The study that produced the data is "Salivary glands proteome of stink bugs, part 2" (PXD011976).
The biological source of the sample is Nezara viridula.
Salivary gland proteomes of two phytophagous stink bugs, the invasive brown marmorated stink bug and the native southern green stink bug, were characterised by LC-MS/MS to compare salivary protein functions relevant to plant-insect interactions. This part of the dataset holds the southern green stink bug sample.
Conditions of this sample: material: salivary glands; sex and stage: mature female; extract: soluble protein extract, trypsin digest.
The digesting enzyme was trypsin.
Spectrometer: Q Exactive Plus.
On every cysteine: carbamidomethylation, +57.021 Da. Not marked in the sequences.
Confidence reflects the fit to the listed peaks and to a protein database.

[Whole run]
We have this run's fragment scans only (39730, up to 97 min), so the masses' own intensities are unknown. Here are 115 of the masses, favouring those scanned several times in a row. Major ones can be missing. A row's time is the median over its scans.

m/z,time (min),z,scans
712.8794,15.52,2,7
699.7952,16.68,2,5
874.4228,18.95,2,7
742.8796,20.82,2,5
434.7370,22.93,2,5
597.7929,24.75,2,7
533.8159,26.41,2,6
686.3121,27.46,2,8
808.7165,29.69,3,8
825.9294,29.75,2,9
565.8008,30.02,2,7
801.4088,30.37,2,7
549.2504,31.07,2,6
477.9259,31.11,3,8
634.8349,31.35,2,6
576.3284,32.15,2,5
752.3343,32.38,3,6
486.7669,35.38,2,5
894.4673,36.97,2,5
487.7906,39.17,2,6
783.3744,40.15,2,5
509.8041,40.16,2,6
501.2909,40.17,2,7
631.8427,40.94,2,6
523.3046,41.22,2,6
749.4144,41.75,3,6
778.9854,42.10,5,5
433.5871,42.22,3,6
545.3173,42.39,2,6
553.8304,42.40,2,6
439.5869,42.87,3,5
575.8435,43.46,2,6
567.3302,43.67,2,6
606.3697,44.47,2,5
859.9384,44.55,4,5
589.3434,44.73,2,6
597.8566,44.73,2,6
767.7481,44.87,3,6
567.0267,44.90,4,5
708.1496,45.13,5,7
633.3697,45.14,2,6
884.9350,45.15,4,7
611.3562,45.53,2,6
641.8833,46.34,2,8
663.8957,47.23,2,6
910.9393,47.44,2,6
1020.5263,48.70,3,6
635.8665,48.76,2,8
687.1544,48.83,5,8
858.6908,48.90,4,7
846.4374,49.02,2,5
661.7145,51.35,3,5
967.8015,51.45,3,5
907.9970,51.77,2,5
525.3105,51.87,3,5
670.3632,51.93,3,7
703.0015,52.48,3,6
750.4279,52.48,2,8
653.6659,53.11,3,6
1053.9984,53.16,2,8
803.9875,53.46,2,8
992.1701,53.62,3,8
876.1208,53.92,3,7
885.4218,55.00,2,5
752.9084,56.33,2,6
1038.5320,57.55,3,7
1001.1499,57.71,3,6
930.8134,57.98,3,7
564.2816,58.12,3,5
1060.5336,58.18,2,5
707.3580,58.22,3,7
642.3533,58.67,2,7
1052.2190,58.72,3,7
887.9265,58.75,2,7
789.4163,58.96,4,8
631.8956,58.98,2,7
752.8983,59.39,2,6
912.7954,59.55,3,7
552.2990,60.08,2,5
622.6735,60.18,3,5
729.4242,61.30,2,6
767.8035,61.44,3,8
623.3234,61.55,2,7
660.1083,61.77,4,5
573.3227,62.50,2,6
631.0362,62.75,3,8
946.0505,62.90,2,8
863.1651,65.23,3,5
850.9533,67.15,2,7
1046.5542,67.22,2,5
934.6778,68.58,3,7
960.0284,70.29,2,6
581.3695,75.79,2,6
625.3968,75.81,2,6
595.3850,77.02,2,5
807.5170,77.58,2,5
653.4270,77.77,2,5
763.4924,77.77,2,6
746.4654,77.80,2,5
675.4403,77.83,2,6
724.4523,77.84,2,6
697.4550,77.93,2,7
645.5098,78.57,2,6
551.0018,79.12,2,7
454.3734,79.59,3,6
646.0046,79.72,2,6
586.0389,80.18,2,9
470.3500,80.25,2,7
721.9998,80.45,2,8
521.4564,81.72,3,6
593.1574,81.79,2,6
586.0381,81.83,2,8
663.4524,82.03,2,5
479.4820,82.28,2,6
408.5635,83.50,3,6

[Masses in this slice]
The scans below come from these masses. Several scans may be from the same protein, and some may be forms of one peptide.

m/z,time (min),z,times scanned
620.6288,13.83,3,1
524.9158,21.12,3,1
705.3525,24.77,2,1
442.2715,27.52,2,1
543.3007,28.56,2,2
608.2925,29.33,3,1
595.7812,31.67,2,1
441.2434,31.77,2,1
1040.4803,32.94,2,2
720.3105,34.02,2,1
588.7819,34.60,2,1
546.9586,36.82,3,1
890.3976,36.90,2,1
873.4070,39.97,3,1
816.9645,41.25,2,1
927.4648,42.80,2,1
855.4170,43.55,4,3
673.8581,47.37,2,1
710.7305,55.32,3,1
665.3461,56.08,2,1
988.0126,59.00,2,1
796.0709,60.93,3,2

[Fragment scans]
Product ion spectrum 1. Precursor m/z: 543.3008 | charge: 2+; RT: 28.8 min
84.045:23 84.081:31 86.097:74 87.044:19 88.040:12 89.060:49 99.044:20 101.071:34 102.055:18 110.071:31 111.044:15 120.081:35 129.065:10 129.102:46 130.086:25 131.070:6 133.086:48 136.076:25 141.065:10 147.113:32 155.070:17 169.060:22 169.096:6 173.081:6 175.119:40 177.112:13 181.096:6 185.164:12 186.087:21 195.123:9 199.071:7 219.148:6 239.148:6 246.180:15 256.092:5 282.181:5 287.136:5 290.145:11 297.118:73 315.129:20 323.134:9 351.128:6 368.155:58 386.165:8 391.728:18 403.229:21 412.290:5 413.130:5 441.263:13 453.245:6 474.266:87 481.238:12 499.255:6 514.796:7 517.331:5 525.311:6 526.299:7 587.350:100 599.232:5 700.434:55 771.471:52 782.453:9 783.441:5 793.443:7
Suggested sequence: EGQALIALDR
Probability correct: 99%
From: Actin-binding LIM protein 2 (NEZAVI_LOCUS14116, A0A9P0HNP6)
What each peak is:
175.119 y1+
290.145 y2+
403.229 y3+
474.266 y4+
587.350 y5+
700.434 y6+
771.471 y7+
315.129 b3+
386.165 b4+
499.255 b5+
441.263 y8-H2O++
169.060 b2-H2O+
297.118 b3-H2O+
368.155 b4-H2O+
481.238 b5-H2O+
102.055 a1+
287.136 a3+
186.087 int. GQ
84.045 immonium E-H2O
86.097 immonium L/I
88.040 immonium D
101.071 immonium Q

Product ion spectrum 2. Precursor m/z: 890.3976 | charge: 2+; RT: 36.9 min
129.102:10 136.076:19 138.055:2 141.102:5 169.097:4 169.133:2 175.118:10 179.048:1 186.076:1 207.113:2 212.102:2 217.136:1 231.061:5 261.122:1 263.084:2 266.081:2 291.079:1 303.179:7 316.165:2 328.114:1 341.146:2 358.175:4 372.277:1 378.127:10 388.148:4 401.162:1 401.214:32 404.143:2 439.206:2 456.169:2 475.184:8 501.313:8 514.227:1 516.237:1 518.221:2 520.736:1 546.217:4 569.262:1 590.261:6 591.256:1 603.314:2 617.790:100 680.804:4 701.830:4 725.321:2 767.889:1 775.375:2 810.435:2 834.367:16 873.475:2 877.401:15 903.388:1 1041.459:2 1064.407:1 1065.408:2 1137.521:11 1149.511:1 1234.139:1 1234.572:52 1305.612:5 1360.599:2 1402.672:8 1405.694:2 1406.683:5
Suggested sequence: DDFPAPPYPYTDPER
Probability correct: 99%
From: Actin-binding LIM protein 2 (NEZAVI_LOCUS14116, A0A9P0HNP6)
What each peak is:
175.118 y1+
401.214 y3+
516.237 y4+
877.401 y7+
439.206 y7++
520.736 y8++
1137.521 y9+
569.262 y9++
1234.572 y10+
617.790 y10++
1305.612 y11+
1402.672 y12+
701.830 y12++
775.375 y13++
231.061 b2+
378.127 b3+
475.184 b4+
546.217 b5+
903.388 b8+
518.221 a5+
141.102 int. PA-CO
169.097 int. PA
261.122 int. PY
316.165 int. FPA
358.175 int. PPY
136.076 immonium Y

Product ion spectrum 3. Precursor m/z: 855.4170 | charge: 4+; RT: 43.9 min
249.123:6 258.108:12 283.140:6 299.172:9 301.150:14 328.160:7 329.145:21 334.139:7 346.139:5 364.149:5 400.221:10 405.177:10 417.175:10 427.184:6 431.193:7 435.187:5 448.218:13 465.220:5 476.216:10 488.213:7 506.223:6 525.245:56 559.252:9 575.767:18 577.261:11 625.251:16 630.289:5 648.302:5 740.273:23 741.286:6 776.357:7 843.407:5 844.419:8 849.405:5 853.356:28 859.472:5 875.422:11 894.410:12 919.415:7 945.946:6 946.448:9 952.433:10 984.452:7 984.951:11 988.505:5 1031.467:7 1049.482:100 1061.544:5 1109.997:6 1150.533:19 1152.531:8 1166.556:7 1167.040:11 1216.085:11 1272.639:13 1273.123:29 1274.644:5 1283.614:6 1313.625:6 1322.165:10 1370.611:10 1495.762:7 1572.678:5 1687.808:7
Suggested sequence: none found

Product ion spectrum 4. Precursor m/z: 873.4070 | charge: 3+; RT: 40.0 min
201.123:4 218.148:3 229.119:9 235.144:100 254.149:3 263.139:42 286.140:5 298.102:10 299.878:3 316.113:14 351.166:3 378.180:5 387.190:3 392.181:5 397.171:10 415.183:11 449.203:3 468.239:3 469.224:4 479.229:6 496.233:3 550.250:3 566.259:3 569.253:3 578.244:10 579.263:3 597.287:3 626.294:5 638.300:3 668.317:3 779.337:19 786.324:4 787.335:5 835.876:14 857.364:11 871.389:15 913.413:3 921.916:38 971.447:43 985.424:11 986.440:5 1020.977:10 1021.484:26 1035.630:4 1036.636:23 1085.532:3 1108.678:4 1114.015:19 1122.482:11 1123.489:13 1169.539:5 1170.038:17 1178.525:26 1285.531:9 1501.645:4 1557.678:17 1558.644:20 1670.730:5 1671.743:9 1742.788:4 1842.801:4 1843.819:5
Suggested sequence: YVEGEVVTALGNTYHQACFTCAK
Probability correct: 99%
From: Actin-binding LIM protein 2 (NEZAVI_LOCUS14116, A0A9P0HNP6)
What each peak is:
218.148 y2+
378.180 y3+
479.229 y4+
626.294 y5+
786.324 y6+
857.364 y7+
985.424 y8+
1122.482 y9+
1285.531 y10+
1557.678 y13+
779.337 y13++
1670.730 y14+
835.876 y14++
871.389 y15++
1842.801 y16+
921.916 y16++
971.447 y17++
1020.977 y18++
1114.015 y20++
1178.525 y21++
263.139 b2+
392.181 b3+
449.203 b4+
578.244 b5+
201.123 y2-NH3+
913.413 y16-NH3++
1169.539 y21-H2O++
1170.038 y21-NH3++
235.144 a2+
550.250 a5+
229.119 int. VE
286.140 int. VEG
298.102 int. EGE-H2O
316.113 int. EGE
415.183 int. VEGE
1123.489 y9+ isotope
1671.743 y14+ isotope
1843.819 y16+ isotope

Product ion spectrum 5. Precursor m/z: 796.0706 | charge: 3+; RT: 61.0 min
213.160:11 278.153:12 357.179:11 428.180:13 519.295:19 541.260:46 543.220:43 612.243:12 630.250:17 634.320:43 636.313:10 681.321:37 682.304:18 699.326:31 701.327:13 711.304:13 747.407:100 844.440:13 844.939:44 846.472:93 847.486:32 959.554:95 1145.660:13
Suggested sequence: GTPSENIPGSWDSVLVIDQLMK
Probability correct: 90%
From: Ig-like domain-containing protein (NEZAVI_LOCUS15784, A0A9P0HTV8)
What each peak is:
278.153 y2+
519.295 y4+
634.320 y5+
747.407 y6+
846.472 y7+
959.554 y8+
1145.660 y10+
844.440 y15++
699.326 b7+
681.321 b7-H2O+
682.304 b7-NH3+
213.160 int. VL
428.180 int. PSEN
541.260 int. PSENI
543.220 int. PGSWD
630.250 int. PGSWDS

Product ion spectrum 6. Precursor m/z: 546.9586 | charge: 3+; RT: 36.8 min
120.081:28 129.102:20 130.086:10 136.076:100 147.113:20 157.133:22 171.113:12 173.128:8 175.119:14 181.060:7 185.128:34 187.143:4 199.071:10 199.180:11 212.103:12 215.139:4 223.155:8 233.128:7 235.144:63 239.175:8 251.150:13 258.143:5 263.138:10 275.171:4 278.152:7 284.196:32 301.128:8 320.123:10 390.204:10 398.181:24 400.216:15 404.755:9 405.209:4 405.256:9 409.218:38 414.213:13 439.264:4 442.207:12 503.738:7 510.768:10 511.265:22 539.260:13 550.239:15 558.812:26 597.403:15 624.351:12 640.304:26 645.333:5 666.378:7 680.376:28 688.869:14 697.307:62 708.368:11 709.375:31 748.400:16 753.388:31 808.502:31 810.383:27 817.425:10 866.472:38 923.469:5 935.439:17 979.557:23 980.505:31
Suggested sequence: VYPYHLLITSNYR
Probability correct: 99%
From: Actin-binding LIM protein 2 (NEZAVI_LOCUS14116, A0A9P0HNP6)
What each peak is:
175.119 y1+
539.260 y4+
640.304 y5+
753.388 y6+
866.472 y7+
979.557 y8+
558.812 y9++
688.869 y11++
263.138 b2+
235.144 a2+
398.181 int. PYH
414.213 int. YHL
511.265 int. PYHL
624.351 int. PYHLL
136.076 immonium Y

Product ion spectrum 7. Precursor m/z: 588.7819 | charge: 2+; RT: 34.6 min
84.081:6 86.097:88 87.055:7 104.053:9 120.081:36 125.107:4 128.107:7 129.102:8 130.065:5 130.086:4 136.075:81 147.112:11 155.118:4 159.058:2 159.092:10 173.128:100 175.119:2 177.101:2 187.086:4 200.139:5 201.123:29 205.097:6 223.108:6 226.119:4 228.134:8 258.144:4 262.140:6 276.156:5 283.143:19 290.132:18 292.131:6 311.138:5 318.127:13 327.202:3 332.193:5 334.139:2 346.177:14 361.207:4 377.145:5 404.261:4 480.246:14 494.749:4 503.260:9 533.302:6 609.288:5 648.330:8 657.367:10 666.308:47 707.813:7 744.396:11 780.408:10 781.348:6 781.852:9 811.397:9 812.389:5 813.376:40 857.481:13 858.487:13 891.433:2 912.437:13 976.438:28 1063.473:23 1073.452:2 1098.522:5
Suggested sequence: LSYFGEGFEK
Probability correct: 99%
From: Ig-like domain-containing protein (NEZAVI_LOCUS15784, A0A9P0HTV8)
What each peak is:
147.112 y1+
276.156 y2+
480.246 y4+
609.288 y5+
666.308 y6+
813.376 y7+
976.438 y8+
1063.473 y9+
201.123 b2+
129.102 y1-H2O+
130.086 y1-NH3+
258.144 y2-H2O+
346.177 b3-H2O+
173.128 a2+
177.101 int. FG-CO
205.097 int. FG
283.143 int. YF-CO
311.138 int. YF
334.139 int. FGE
84.081 immonium K-NH3
86.097 immonium L/I
120.081 immonium F
136.075 immonium Y
Further peaks fit a co-eluting peptide: SIFGGDSWTYDETRK, charge 3, m/z 587.94; its peaks: y3+ 404.261, y4+ 533.302, y5+ 648.330, y6+ 811.397, y7+ 912.437, y8+ 1098.522

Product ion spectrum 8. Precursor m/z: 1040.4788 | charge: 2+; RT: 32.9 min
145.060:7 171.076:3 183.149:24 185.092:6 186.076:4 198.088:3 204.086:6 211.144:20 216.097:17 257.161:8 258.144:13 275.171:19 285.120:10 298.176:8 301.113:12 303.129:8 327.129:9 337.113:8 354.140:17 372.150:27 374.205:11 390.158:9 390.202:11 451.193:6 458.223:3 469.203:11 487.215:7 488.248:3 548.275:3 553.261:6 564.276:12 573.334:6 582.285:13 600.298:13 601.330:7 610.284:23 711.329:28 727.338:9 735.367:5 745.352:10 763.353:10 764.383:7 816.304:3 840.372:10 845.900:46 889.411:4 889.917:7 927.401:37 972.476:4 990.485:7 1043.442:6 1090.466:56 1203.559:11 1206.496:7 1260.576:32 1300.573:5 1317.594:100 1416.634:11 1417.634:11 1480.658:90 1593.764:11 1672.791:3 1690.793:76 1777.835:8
Suggested sequence: none found

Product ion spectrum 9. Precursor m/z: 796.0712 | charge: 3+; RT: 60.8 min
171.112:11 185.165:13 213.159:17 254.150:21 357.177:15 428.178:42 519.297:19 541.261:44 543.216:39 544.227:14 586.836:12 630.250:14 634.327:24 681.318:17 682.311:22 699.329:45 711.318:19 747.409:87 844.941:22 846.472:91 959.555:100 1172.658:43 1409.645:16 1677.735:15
Same precursor as scan 5 and at about the same time. Shared peaks include that scan's b7+, y4+, y5+, y6+, y7+ and y8+.
Suggested sequence: GTPSENIPGSWDSVLVIDQLMK
Probability correct: 90%
From: Ig-like domain-containing protein (NEZAVI_LOCUS15784, A0A9P0HTV8)
What each peak is:
519.297 y4+
634.327 y5+
747.409 y6+
846.472 y7+
959.555 y8+
699.329 b7+
681.318 b7-H2O+
682.311 b7-NH3+
1409.645 b14-H2O+
185.165 int. VL-CO
213.159 int. VL
357.177 int. ENI
428.178 int. PSEN
541.261 int. PSENI
543.216 int. PGSWD
630.250 int. PGSWDS

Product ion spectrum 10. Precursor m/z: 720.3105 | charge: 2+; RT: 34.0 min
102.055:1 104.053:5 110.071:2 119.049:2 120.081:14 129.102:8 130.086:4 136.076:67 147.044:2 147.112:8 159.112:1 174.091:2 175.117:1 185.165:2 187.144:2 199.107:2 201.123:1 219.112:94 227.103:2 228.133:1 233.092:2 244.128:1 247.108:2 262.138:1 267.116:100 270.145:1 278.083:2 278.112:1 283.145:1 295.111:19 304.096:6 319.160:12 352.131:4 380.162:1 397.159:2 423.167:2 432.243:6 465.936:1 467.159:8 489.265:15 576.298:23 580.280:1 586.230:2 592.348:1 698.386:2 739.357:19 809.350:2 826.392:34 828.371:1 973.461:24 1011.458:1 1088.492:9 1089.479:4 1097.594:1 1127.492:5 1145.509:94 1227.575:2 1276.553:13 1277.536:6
Suggested sequence: YMGDFSYSGLGDK
Probability correct: 99%
From: Actin-binding LIM protein 2 (NEZAVI_LOCUS14116, A0A9P0HNP6)
What each peak is:
147.112 y1+
262.138 y2+
319.160 y3+
432.243 y4+
489.265 y5+
576.298 y6+
739.357 y7+
826.392 y8+
973.461 y9+
1088.492 y10+
1145.509 y11+
1276.553 y12+
295.111 b2+
352.131 b3+
467.159 b4+
129.102 y1-H2O+
130.086 y1-NH3+
244.128 y2-H2O+
1127.492 y11-H2O+
267.116 a2+
228.133 int. GLG
304.096 int. MGD
104.053 immonium M
120.081 immonium F
136.076 immonium Y

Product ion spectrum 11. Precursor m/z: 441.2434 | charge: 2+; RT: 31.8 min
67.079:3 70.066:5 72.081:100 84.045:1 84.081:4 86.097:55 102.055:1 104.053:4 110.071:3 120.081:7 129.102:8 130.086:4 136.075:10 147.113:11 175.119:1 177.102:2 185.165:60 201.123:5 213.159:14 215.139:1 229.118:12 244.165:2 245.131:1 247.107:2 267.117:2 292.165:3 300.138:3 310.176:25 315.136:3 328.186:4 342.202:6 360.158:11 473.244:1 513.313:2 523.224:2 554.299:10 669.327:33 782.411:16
Suggested sequence: VLDLMYK
Probability correct: 99%
From: NADH dehydrogenase [ubiquinone] 1 beta subcomplex subunit 5, mitochondrial (NEZAVI_LOCUS14112, A0A9P0HQV4)
What each peak is:
147.113 y1+
310.176 y2+
554.299 y4+
669.327 y5+
782.411 y6+
213.159 b2+
328.186 b3+
129.102 y1-H2O+
130.086 y1-NH3+
292.165 y2-H2O+
185.165 a2+
201.123 int. LD-CO
229.118 int. LD
245.131 int. LM
342.202 int. LDL
360.158 int. DLM
473.244 int. LDLM
523.224 int. DLMY
72.081 immonium V
84.081 immonium K-NH3
86.097 immonium L/I
104.053 immonium M
136.075 immonium Y

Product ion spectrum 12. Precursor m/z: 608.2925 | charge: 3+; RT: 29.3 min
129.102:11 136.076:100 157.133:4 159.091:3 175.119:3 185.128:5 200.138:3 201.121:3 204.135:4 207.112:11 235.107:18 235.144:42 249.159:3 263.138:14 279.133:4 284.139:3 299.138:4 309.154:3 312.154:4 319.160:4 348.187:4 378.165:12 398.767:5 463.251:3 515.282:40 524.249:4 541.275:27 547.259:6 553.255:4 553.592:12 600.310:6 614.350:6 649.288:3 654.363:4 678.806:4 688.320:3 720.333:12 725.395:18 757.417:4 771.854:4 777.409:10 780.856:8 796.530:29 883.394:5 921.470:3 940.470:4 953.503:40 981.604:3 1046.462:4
Suggested sequence: NKDYQAYYYVPVDGK
Probability correct: 99%
From: NADH dehydrogenase [ubiquinone] 1 beta subcomplex subunit 5, mitochondrial (NEZAVI_LOCUS14112, A0A9P0HQV4)
What each peak is:
204.135 y2+
319.160 y3+
515.282 y5+
614.350 y6+
777.409 y7+
940.470 y8+
649.288 b5+
720.333 b6+
883.394 b7+
1046.462 b8+
129.102 y1-H2O+
312.154 int. PVD
136.076 immonium Y

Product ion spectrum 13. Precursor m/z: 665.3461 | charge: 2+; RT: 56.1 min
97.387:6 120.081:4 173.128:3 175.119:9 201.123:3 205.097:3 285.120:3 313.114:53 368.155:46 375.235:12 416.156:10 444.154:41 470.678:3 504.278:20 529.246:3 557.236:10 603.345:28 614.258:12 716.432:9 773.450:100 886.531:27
Suggested sequence: [-17.0265]-QSGGMIGLVESLR
Probability correct: 99%
From: Actin-binding LIM protein 2 (NEZAVI_LOCUS14116, A0A9P0HNP6)
What each peak is:
175.119 y1+
375.235 y3+
504.278 y4+
603.345 y5+
716.432 y6+
773.450 y7+
886.531 y8+
313.114 b4+
444.154 b5+
557.236 b6+
614.258 b7+
285.120 a4+
416.156 a5+
529.246 a6+
173.128 int. SL-CO
201.123 int. SL

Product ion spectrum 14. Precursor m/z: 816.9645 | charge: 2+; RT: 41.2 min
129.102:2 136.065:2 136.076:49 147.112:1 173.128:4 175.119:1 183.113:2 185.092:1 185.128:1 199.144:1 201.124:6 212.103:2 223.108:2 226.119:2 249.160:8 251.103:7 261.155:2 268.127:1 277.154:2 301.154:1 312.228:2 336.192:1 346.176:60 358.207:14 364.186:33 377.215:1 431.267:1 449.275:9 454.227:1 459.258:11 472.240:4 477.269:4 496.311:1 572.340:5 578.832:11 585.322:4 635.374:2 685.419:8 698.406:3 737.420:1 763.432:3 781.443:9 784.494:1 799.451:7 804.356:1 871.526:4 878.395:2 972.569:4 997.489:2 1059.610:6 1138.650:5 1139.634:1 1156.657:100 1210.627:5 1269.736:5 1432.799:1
Suggested sequence: ISYLPSTSVILTPNK
Probability correct: 99%
From: Ig-like domain-containing protein (NEZAVI_LOCUS15784, A0A9P0HTV8)
What each peak is:
147.112 y1+
261.155 y2+
358.207 y3+
459.258 y4+
572.340 y5+
685.419 y6+
784.494 y7+
871.526 y8+
972.569 y9+
1059.610 y10+
1156.657 y11+
578.832 y11++
1269.736 y12+
635.374 y12++
1432.799 y13+
201.124 b2+
364.186 b3+
477.269 b4+
129.102 y1-H2O+
1138.650 y11-H2O+
1139.634 y11-NH3+
183.113 b2-H2O+
346.176 b3-H2O+
173.128 a2+
336.192 a3+
449.275 a4+
185.092 int. PS
212.103 int. PN
223.108 int. SY-CO
249.160 int. YL-CO
251.103 int. SY
277.154 int. YL
472.240 int. PSTSV
585.322 int. PSTSVI
136.076 immonium Y

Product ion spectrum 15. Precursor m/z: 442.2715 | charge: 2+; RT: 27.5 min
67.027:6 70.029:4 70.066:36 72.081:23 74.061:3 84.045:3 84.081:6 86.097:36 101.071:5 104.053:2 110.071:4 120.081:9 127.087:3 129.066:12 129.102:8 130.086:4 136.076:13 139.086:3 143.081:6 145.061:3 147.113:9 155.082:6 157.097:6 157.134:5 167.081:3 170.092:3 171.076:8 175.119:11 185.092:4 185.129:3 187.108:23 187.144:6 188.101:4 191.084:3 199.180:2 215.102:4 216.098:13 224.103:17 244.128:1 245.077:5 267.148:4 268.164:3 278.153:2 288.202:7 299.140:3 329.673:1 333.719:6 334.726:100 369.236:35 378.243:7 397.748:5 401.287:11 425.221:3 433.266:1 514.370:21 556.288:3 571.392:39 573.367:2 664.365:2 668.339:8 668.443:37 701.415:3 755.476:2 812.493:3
Suggested sequence: AGSPGLLLR
Probability correct: 99%
From: Actin-binding LIM protein 2 (NEZAVI_LOCUS14116, A0A9P0HNP6)
What each peak is:
175.119 y1+
288.202 y2+
401.287 y3+
514.370 y4+
571.392 y5+
668.443 y6+
334.726 y6++
755.476 y7+
378.243 y7++
812.493 y8+
129.066 b2+
216.098 b3+
369.236 y7-H2O++
397.748 y8-H2O++
101.071 a2+
188.101 a3+
433.266 precursor-H2O++
127.087 int. PG-CO
145.061 int. GS
155.082 int. PG
157.097 int. SP-CO
167.081 int. SP-H2O
185.092 int. SP
268.164 int. PGL
70.066 immonium P
86.097 immonium L/I

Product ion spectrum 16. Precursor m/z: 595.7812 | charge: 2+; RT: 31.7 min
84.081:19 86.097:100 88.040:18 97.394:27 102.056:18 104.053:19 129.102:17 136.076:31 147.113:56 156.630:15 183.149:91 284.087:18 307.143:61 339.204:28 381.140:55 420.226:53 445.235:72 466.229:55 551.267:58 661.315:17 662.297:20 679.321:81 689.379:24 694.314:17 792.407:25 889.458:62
Suggested sequence: EGDPIQMLCK
Probability correct: 99%
From: Ig-like domain-containing protein (NEZAVI_LOCUS15784, A0A9P0HTV8)
What each peak is:
147.113 y1+
307.143 y2+
420.226 y3+
551.267 y4+
679.321 y5+
792.407 y6+
889.458 y7+
445.235 y7++
129.102 y1-H2O+
662.297 y5-NH3+
284.087 b3-H2O+
381.140 b4-H2O+
102.056 a1+
339.204 int. PIQ
84.081 immonium K-NH3
86.097 immonium L/I
88.040 immonium D
104.053 immonium M

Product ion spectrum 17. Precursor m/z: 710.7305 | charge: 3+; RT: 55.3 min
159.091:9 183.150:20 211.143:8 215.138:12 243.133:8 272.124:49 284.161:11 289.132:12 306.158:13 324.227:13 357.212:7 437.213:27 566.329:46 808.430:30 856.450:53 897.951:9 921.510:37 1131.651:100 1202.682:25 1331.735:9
Suggested sequence: GDVLTSLLEAPIIVPHAEQK
Probability correct: 90%
From: Vacuolar protein sorting-associated protein 52 homolog (NEZAVI_LOCUS55, A0A9P0GWB9)
What each peak is:
808.430 y7+
921.510 y8+
1131.651 y10+
566.329 y10++
1202.682 y11+
1331.735 y12+
272.124 b3+
183.150 int. PI-CO
211.143 int. PI
215.138 int. LT
243.133 int. LE
306.158 int. PHA
324.227 int. PII

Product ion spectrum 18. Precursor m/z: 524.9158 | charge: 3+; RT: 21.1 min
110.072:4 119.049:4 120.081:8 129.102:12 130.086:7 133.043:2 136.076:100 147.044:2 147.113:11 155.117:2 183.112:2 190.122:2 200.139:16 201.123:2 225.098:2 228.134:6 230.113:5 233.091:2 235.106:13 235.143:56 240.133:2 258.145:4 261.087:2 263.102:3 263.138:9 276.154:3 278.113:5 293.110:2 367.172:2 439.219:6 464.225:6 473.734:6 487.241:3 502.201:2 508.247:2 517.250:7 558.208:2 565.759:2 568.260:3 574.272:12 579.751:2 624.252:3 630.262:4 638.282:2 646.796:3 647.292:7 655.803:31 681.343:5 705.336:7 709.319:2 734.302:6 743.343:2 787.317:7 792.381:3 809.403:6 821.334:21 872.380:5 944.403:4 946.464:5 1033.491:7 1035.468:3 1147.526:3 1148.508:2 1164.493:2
Suggested sequence: YVYNSHQLEYEK
Probability correct: 99%
From: NADH dehydrogenase [ubiquinone] 1 beta subcomplex subunit 5, mitochondrial (NEZAVI_LOCUS14112, A0A9P0HQV4)
What each peak is:
147.113 y1+
276.154 y2+
439.219 y3+
568.260 y4+
681.343 y5+
809.403 y6+
946.464 y7+
473.734 y7++
1033.491 y8+
517.250 y8++
1147.526 y9+
574.272 y9++
655.803 y10++
705.336 y11++
263.138 b2+
129.102 y1-H2O+
130.086 y1-NH3+
258.145 y2-H2O+
792.381 y6-NH3+
508.247 y8-H2O++
565.759 y9-NH3++
646.796 y10-H2O++
647.292 y10-NH3++
235.143 a2+
225.098 int. SH
278.113 int. YN
293.110 int. EY
502.201 int. YNSH
110.072 immonium H
136.076 immonium Y

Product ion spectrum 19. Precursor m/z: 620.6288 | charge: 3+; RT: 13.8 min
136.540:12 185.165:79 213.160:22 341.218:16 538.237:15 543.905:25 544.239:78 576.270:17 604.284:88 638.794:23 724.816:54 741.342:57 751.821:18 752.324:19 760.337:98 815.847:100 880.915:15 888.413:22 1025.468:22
Suggested sequence: VLQAGDNHHFHPTCAR
Probability correct: 99%
From: Actin-binding LIM protein 2 (NEZAVI_LOCUS14116, A0A9P0HNP6)
What each peak is:
604.284 y5+
741.342 y6+
888.413 y7+
1025.468 y8+
638.794 y10++
724.816 y12++
760.337 y13++
880.915 y15++
213.160 b2+
341.218 b3+
751.821 y13-NH3++
815.847 y14-NH3++
185.165 a2+
752.324 y13-NH3++ isotope

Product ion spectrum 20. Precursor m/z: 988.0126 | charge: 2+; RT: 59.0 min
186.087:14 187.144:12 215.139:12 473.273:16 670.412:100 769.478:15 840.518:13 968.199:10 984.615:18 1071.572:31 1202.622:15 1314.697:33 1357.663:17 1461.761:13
Suggested sequence: GQLSQFIDDMAVPEALIK
Probability correct: 90%
From: Vacuolar protein sorting-associated protein 52 homolog (NEZAVI_LOCUS55, A0A9P0GWB9)
What each peak is:
670.412 y6+
769.478 y7+
840.518 y8+
1314.697 y12+
1461.761 y13+
186.087 b2+

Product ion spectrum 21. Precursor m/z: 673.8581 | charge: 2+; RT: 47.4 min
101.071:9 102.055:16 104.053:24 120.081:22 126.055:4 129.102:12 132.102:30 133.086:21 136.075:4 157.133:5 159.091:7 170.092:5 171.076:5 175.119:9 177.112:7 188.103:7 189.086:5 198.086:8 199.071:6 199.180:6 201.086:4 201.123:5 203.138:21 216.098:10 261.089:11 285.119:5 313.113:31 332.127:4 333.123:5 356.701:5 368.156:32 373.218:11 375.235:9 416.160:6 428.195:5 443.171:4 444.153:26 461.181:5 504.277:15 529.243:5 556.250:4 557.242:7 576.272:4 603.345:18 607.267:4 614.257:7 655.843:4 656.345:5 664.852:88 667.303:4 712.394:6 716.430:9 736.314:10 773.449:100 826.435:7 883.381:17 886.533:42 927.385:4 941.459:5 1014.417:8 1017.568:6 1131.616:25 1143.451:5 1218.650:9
Compared with scan 13, this peptide measures about 17.02 Da heavier. Shared peaks include scan 13's y1+, y3+, y4+, y5+, y6+, y7+ and y8+. Moved by the same mass: scan 13's b5+ to 461.181.
Suggested sequence: QSGGMIGLVESLR
Probability correct: 99%
From: Actin-binding LIM protein 2 (NEZAVI_LOCUS14116, A0A9P0HNP6)
What each peak is:
175.119 y1+
375.235 y3+
504.277 y4+
603.345 y5+
716.430 y6+
773.449 y7+
886.533 y8+
1017.568 y9+
1131.616 y11+
1218.650 y12+
216.098 b2+
461.181 b5+
198.086 b2-H2O+
199.071 b2-NH3+
313.113 b4-NH3+
443.171 b5-H2O+
444.153 b5-NH3+
556.250 b6-H2O+
557.242 b6-NH3+
614.257 b7-NH3+
101.071 a1+
188.103 a2+
664.852 precursor-H2O++
201.123 int. SL
333.123 int. SGGM
102.055 immonium E
104.053 immonium M

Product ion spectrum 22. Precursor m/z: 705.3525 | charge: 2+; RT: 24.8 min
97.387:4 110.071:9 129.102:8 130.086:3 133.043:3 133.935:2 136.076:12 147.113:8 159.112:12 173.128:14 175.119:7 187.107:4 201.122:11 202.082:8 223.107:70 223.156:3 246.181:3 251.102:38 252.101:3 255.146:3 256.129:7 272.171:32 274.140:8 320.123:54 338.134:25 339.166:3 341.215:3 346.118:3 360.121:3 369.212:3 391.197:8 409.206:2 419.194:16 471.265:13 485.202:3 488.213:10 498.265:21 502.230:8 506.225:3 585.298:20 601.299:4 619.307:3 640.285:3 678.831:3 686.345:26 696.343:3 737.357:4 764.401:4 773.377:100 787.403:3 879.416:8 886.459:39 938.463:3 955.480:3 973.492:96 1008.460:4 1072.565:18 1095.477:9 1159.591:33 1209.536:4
Suggested sequence: SYSVSISTSPEPR
Probability correct: 99%
From: Ig-like domain-containing protein (NEZAVI_LOCUS15784, A0A9P0HTV8)
What each peak is:
175.119 y1+
272.171 y2+
498.265 y4+
585.298 y5+
686.345 y6+
773.377 y7+
886.459 y8+
973.492 y9+
1072.565 y10+
1159.591 y11+
251.102 b2+
338.134 b3+
255.146 y2-NH3+
955.480 y9-H2O+
320.123 b3-H2O+
419.194 b4-H2O+
506.225 b5-H2O+
619.307 b6-H2O+
223.107 a2+
696.343 precursor-H2O++
159.112 int. SV-CO
173.128 int. SI-CO
187.107 int. SV
201.122 int. SI
256.129 int. SVS-H2O
274.140 int. SVS
136.076 immonium Y

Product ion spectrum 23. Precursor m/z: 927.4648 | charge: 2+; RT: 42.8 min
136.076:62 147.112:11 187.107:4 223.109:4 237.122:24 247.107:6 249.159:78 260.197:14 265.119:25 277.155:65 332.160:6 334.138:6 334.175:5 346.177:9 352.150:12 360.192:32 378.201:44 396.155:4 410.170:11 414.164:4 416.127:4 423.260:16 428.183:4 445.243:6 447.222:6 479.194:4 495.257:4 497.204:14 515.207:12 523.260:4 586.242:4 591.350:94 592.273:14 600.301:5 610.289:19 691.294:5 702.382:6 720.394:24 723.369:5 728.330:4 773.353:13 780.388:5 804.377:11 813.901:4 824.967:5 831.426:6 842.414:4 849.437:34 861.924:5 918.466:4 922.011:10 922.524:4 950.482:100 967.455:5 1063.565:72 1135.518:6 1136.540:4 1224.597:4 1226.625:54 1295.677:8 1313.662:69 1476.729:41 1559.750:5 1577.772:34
Suggested sequence: IYTYSYLTEEPAYLK
Probability correct: 99%
From: Actin-binding LIM protein 2 (NEZAVI_LOCUS14116, A0A9P0HNP6)
What each peak is:
147.112 y1+
260.197 y2+
423.260 y3+
591.350 y5+
720.394 y6+
849.437 y7+
950.482 y8+
1063.565 y9+
1226.625 y10+
1313.662 y11+
1476.729 y12+
1577.772 y13+
277.155 b2+
378.201 b3+
702.382 y6-H2O+
831.426 y7-H2O+
1559.750 y13-H2O+
780.388 y13-H2O++
861.924 y14-H2O++
360.192 b3-H2O+
523.260 b4-H2O+
610.289 b5-H2O+
773.353 b6-H2O+
249.159 a2+
918.466 precursor-H2O++
237.122 int. YT-CO
247.107 int. YT-H2O
265.119 int. YT
332.160 int. PAY
334.138 int. TYS-H2O
352.150 int. TYS
396.155 int. YSY-H2O
410.170 int. YTY-H2O
414.164 int. YSY
428.183 int. YTY
445.243 int. PAYL
136.076 immonium Y

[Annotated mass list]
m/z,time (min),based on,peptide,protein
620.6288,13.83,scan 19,VLQAGDNHHFHPTCAR,Actin-binding LIM protein 2 (A0A9P0HNP6)
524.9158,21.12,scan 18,YVYNSHQLEYEK,"NADH dehydrogenase [ubiquinone] 1 beta subcomplex subunit 5, mitochondrial (A0A9P0HQV4)"
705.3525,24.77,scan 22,SYSVSISTSPEPR,Ig-like domain-containing protein (A0A9P0HTV8)
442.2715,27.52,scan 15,AGSPGLLLR,Actin-binding LIM protein 2 (A0A9P0HNP6)
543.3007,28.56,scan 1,EGQALIALDR,Actin-binding LIM protein 2 (A0A9P0HNP6)
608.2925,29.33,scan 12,NKDYQAYYYVPVDGK,"NADH dehydrogenase [ubiquinone] 1 beta subcomplex subunit 5, mitochondrial (A0A9P0HQV4)"
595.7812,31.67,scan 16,EGDPIQMLCK,Ig-like domain-containing protein (A0A9P0HTV8)
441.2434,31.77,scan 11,VLDLMYK,"NADH dehydrogenase [ubiquinone] 1 beta subcomplex subunit 5, mitochondrial (A0A9P0HQV4)"
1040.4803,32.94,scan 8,unknown,-
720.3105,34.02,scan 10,YMGDFSYSGLGDK,Actin-binding LIM protein 2 (A0A9P0HNP6)
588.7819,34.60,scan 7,LSYFGEGFEK,Ig-like domain-containing protein (A0A9P0HTV8)
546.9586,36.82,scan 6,VYPYHLLITSNYR,Actin-binding LIM protein 2 (A0A9P0HNP6)
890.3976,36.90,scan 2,DDFPAPPYPYTDPER,Actin-binding LIM protein 2 (A0A9P0HNP6)
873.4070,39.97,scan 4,YVEGEVVTALGNTYHQACFTCAK,Actin-binding LIM protein 2 (A0A9P0HNP6)
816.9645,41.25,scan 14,ISYLPSTSVILTPNK,Ig-like domain-containing protein (A0A9P0HTV8)
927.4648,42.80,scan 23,IYTYSYLTEEPAYLK,Actin-binding LIM protein 2 (A0A9P0HNP6)
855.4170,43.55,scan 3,unknown,-
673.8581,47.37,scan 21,QSGGMIGLVESLR,Actin-binding LIM protein 2 (A0A9P0HNP6)
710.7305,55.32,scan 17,GDVLTSLLEAPIIVPHAEQK,Vacuolar protein sorting-associated protein 52 homolog (A0A9P0GWB9)
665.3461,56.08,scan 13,[-17.0265]-QSGGMIGLVESLR,Actin-binding LIM protein 2 (A0A9P0HNP6)
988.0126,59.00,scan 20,GQLSQFIDDMAVPEALIK,Vacuolar protein sorting-associated protein 52 homolog (A0A9P0GWB9)
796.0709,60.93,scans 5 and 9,GTPSENIPGSWDSVLVIDQLMK,Ig-like domain-containing protein (A0A9P0HTV8)

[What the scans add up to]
- Scans 1, 2, 4, 6, 10, 13, 15, 19, 21 and 23: 9 peptides of Actin-binding LIM protein 2 (NEZAVI_LOCUS14116, A0A9P0HNP6). These scans cover residues 71-93, 142-151, 203-218, 293-301, 313-327, 360-372, 409-423, 582-594 and 644-656 of its 704 residues.
- Scans 5, 7, 9, 14, 16 and 22: 5 peptides of Ig-like domain-containing protein (NEZAVI_LOCUS15784, A0A9P0HTV8). These scans cover residues 85-94, 104-118, 123-132, 342-363 and 382-394 of its 545 residues.
- Scans 11, 12 and 18: 3 peptides of NADH dehydrogenase [ubiquinone] 1 beta subcomplex subunit 5, mitochondrial (NEZAVI_LOCUS14112, A0A9P0HQV4). These scans cover residues 108-119 and 140-161 of its 188 residues.
- Scans 17 and 20: 2 peptides of Vacuolar protein sorting-associated protein 52 homolog (NEZAVI_LOCUS55, A0A9P0GWB9). These scans cover residues 117-134 and 302-321 of its 665 residues.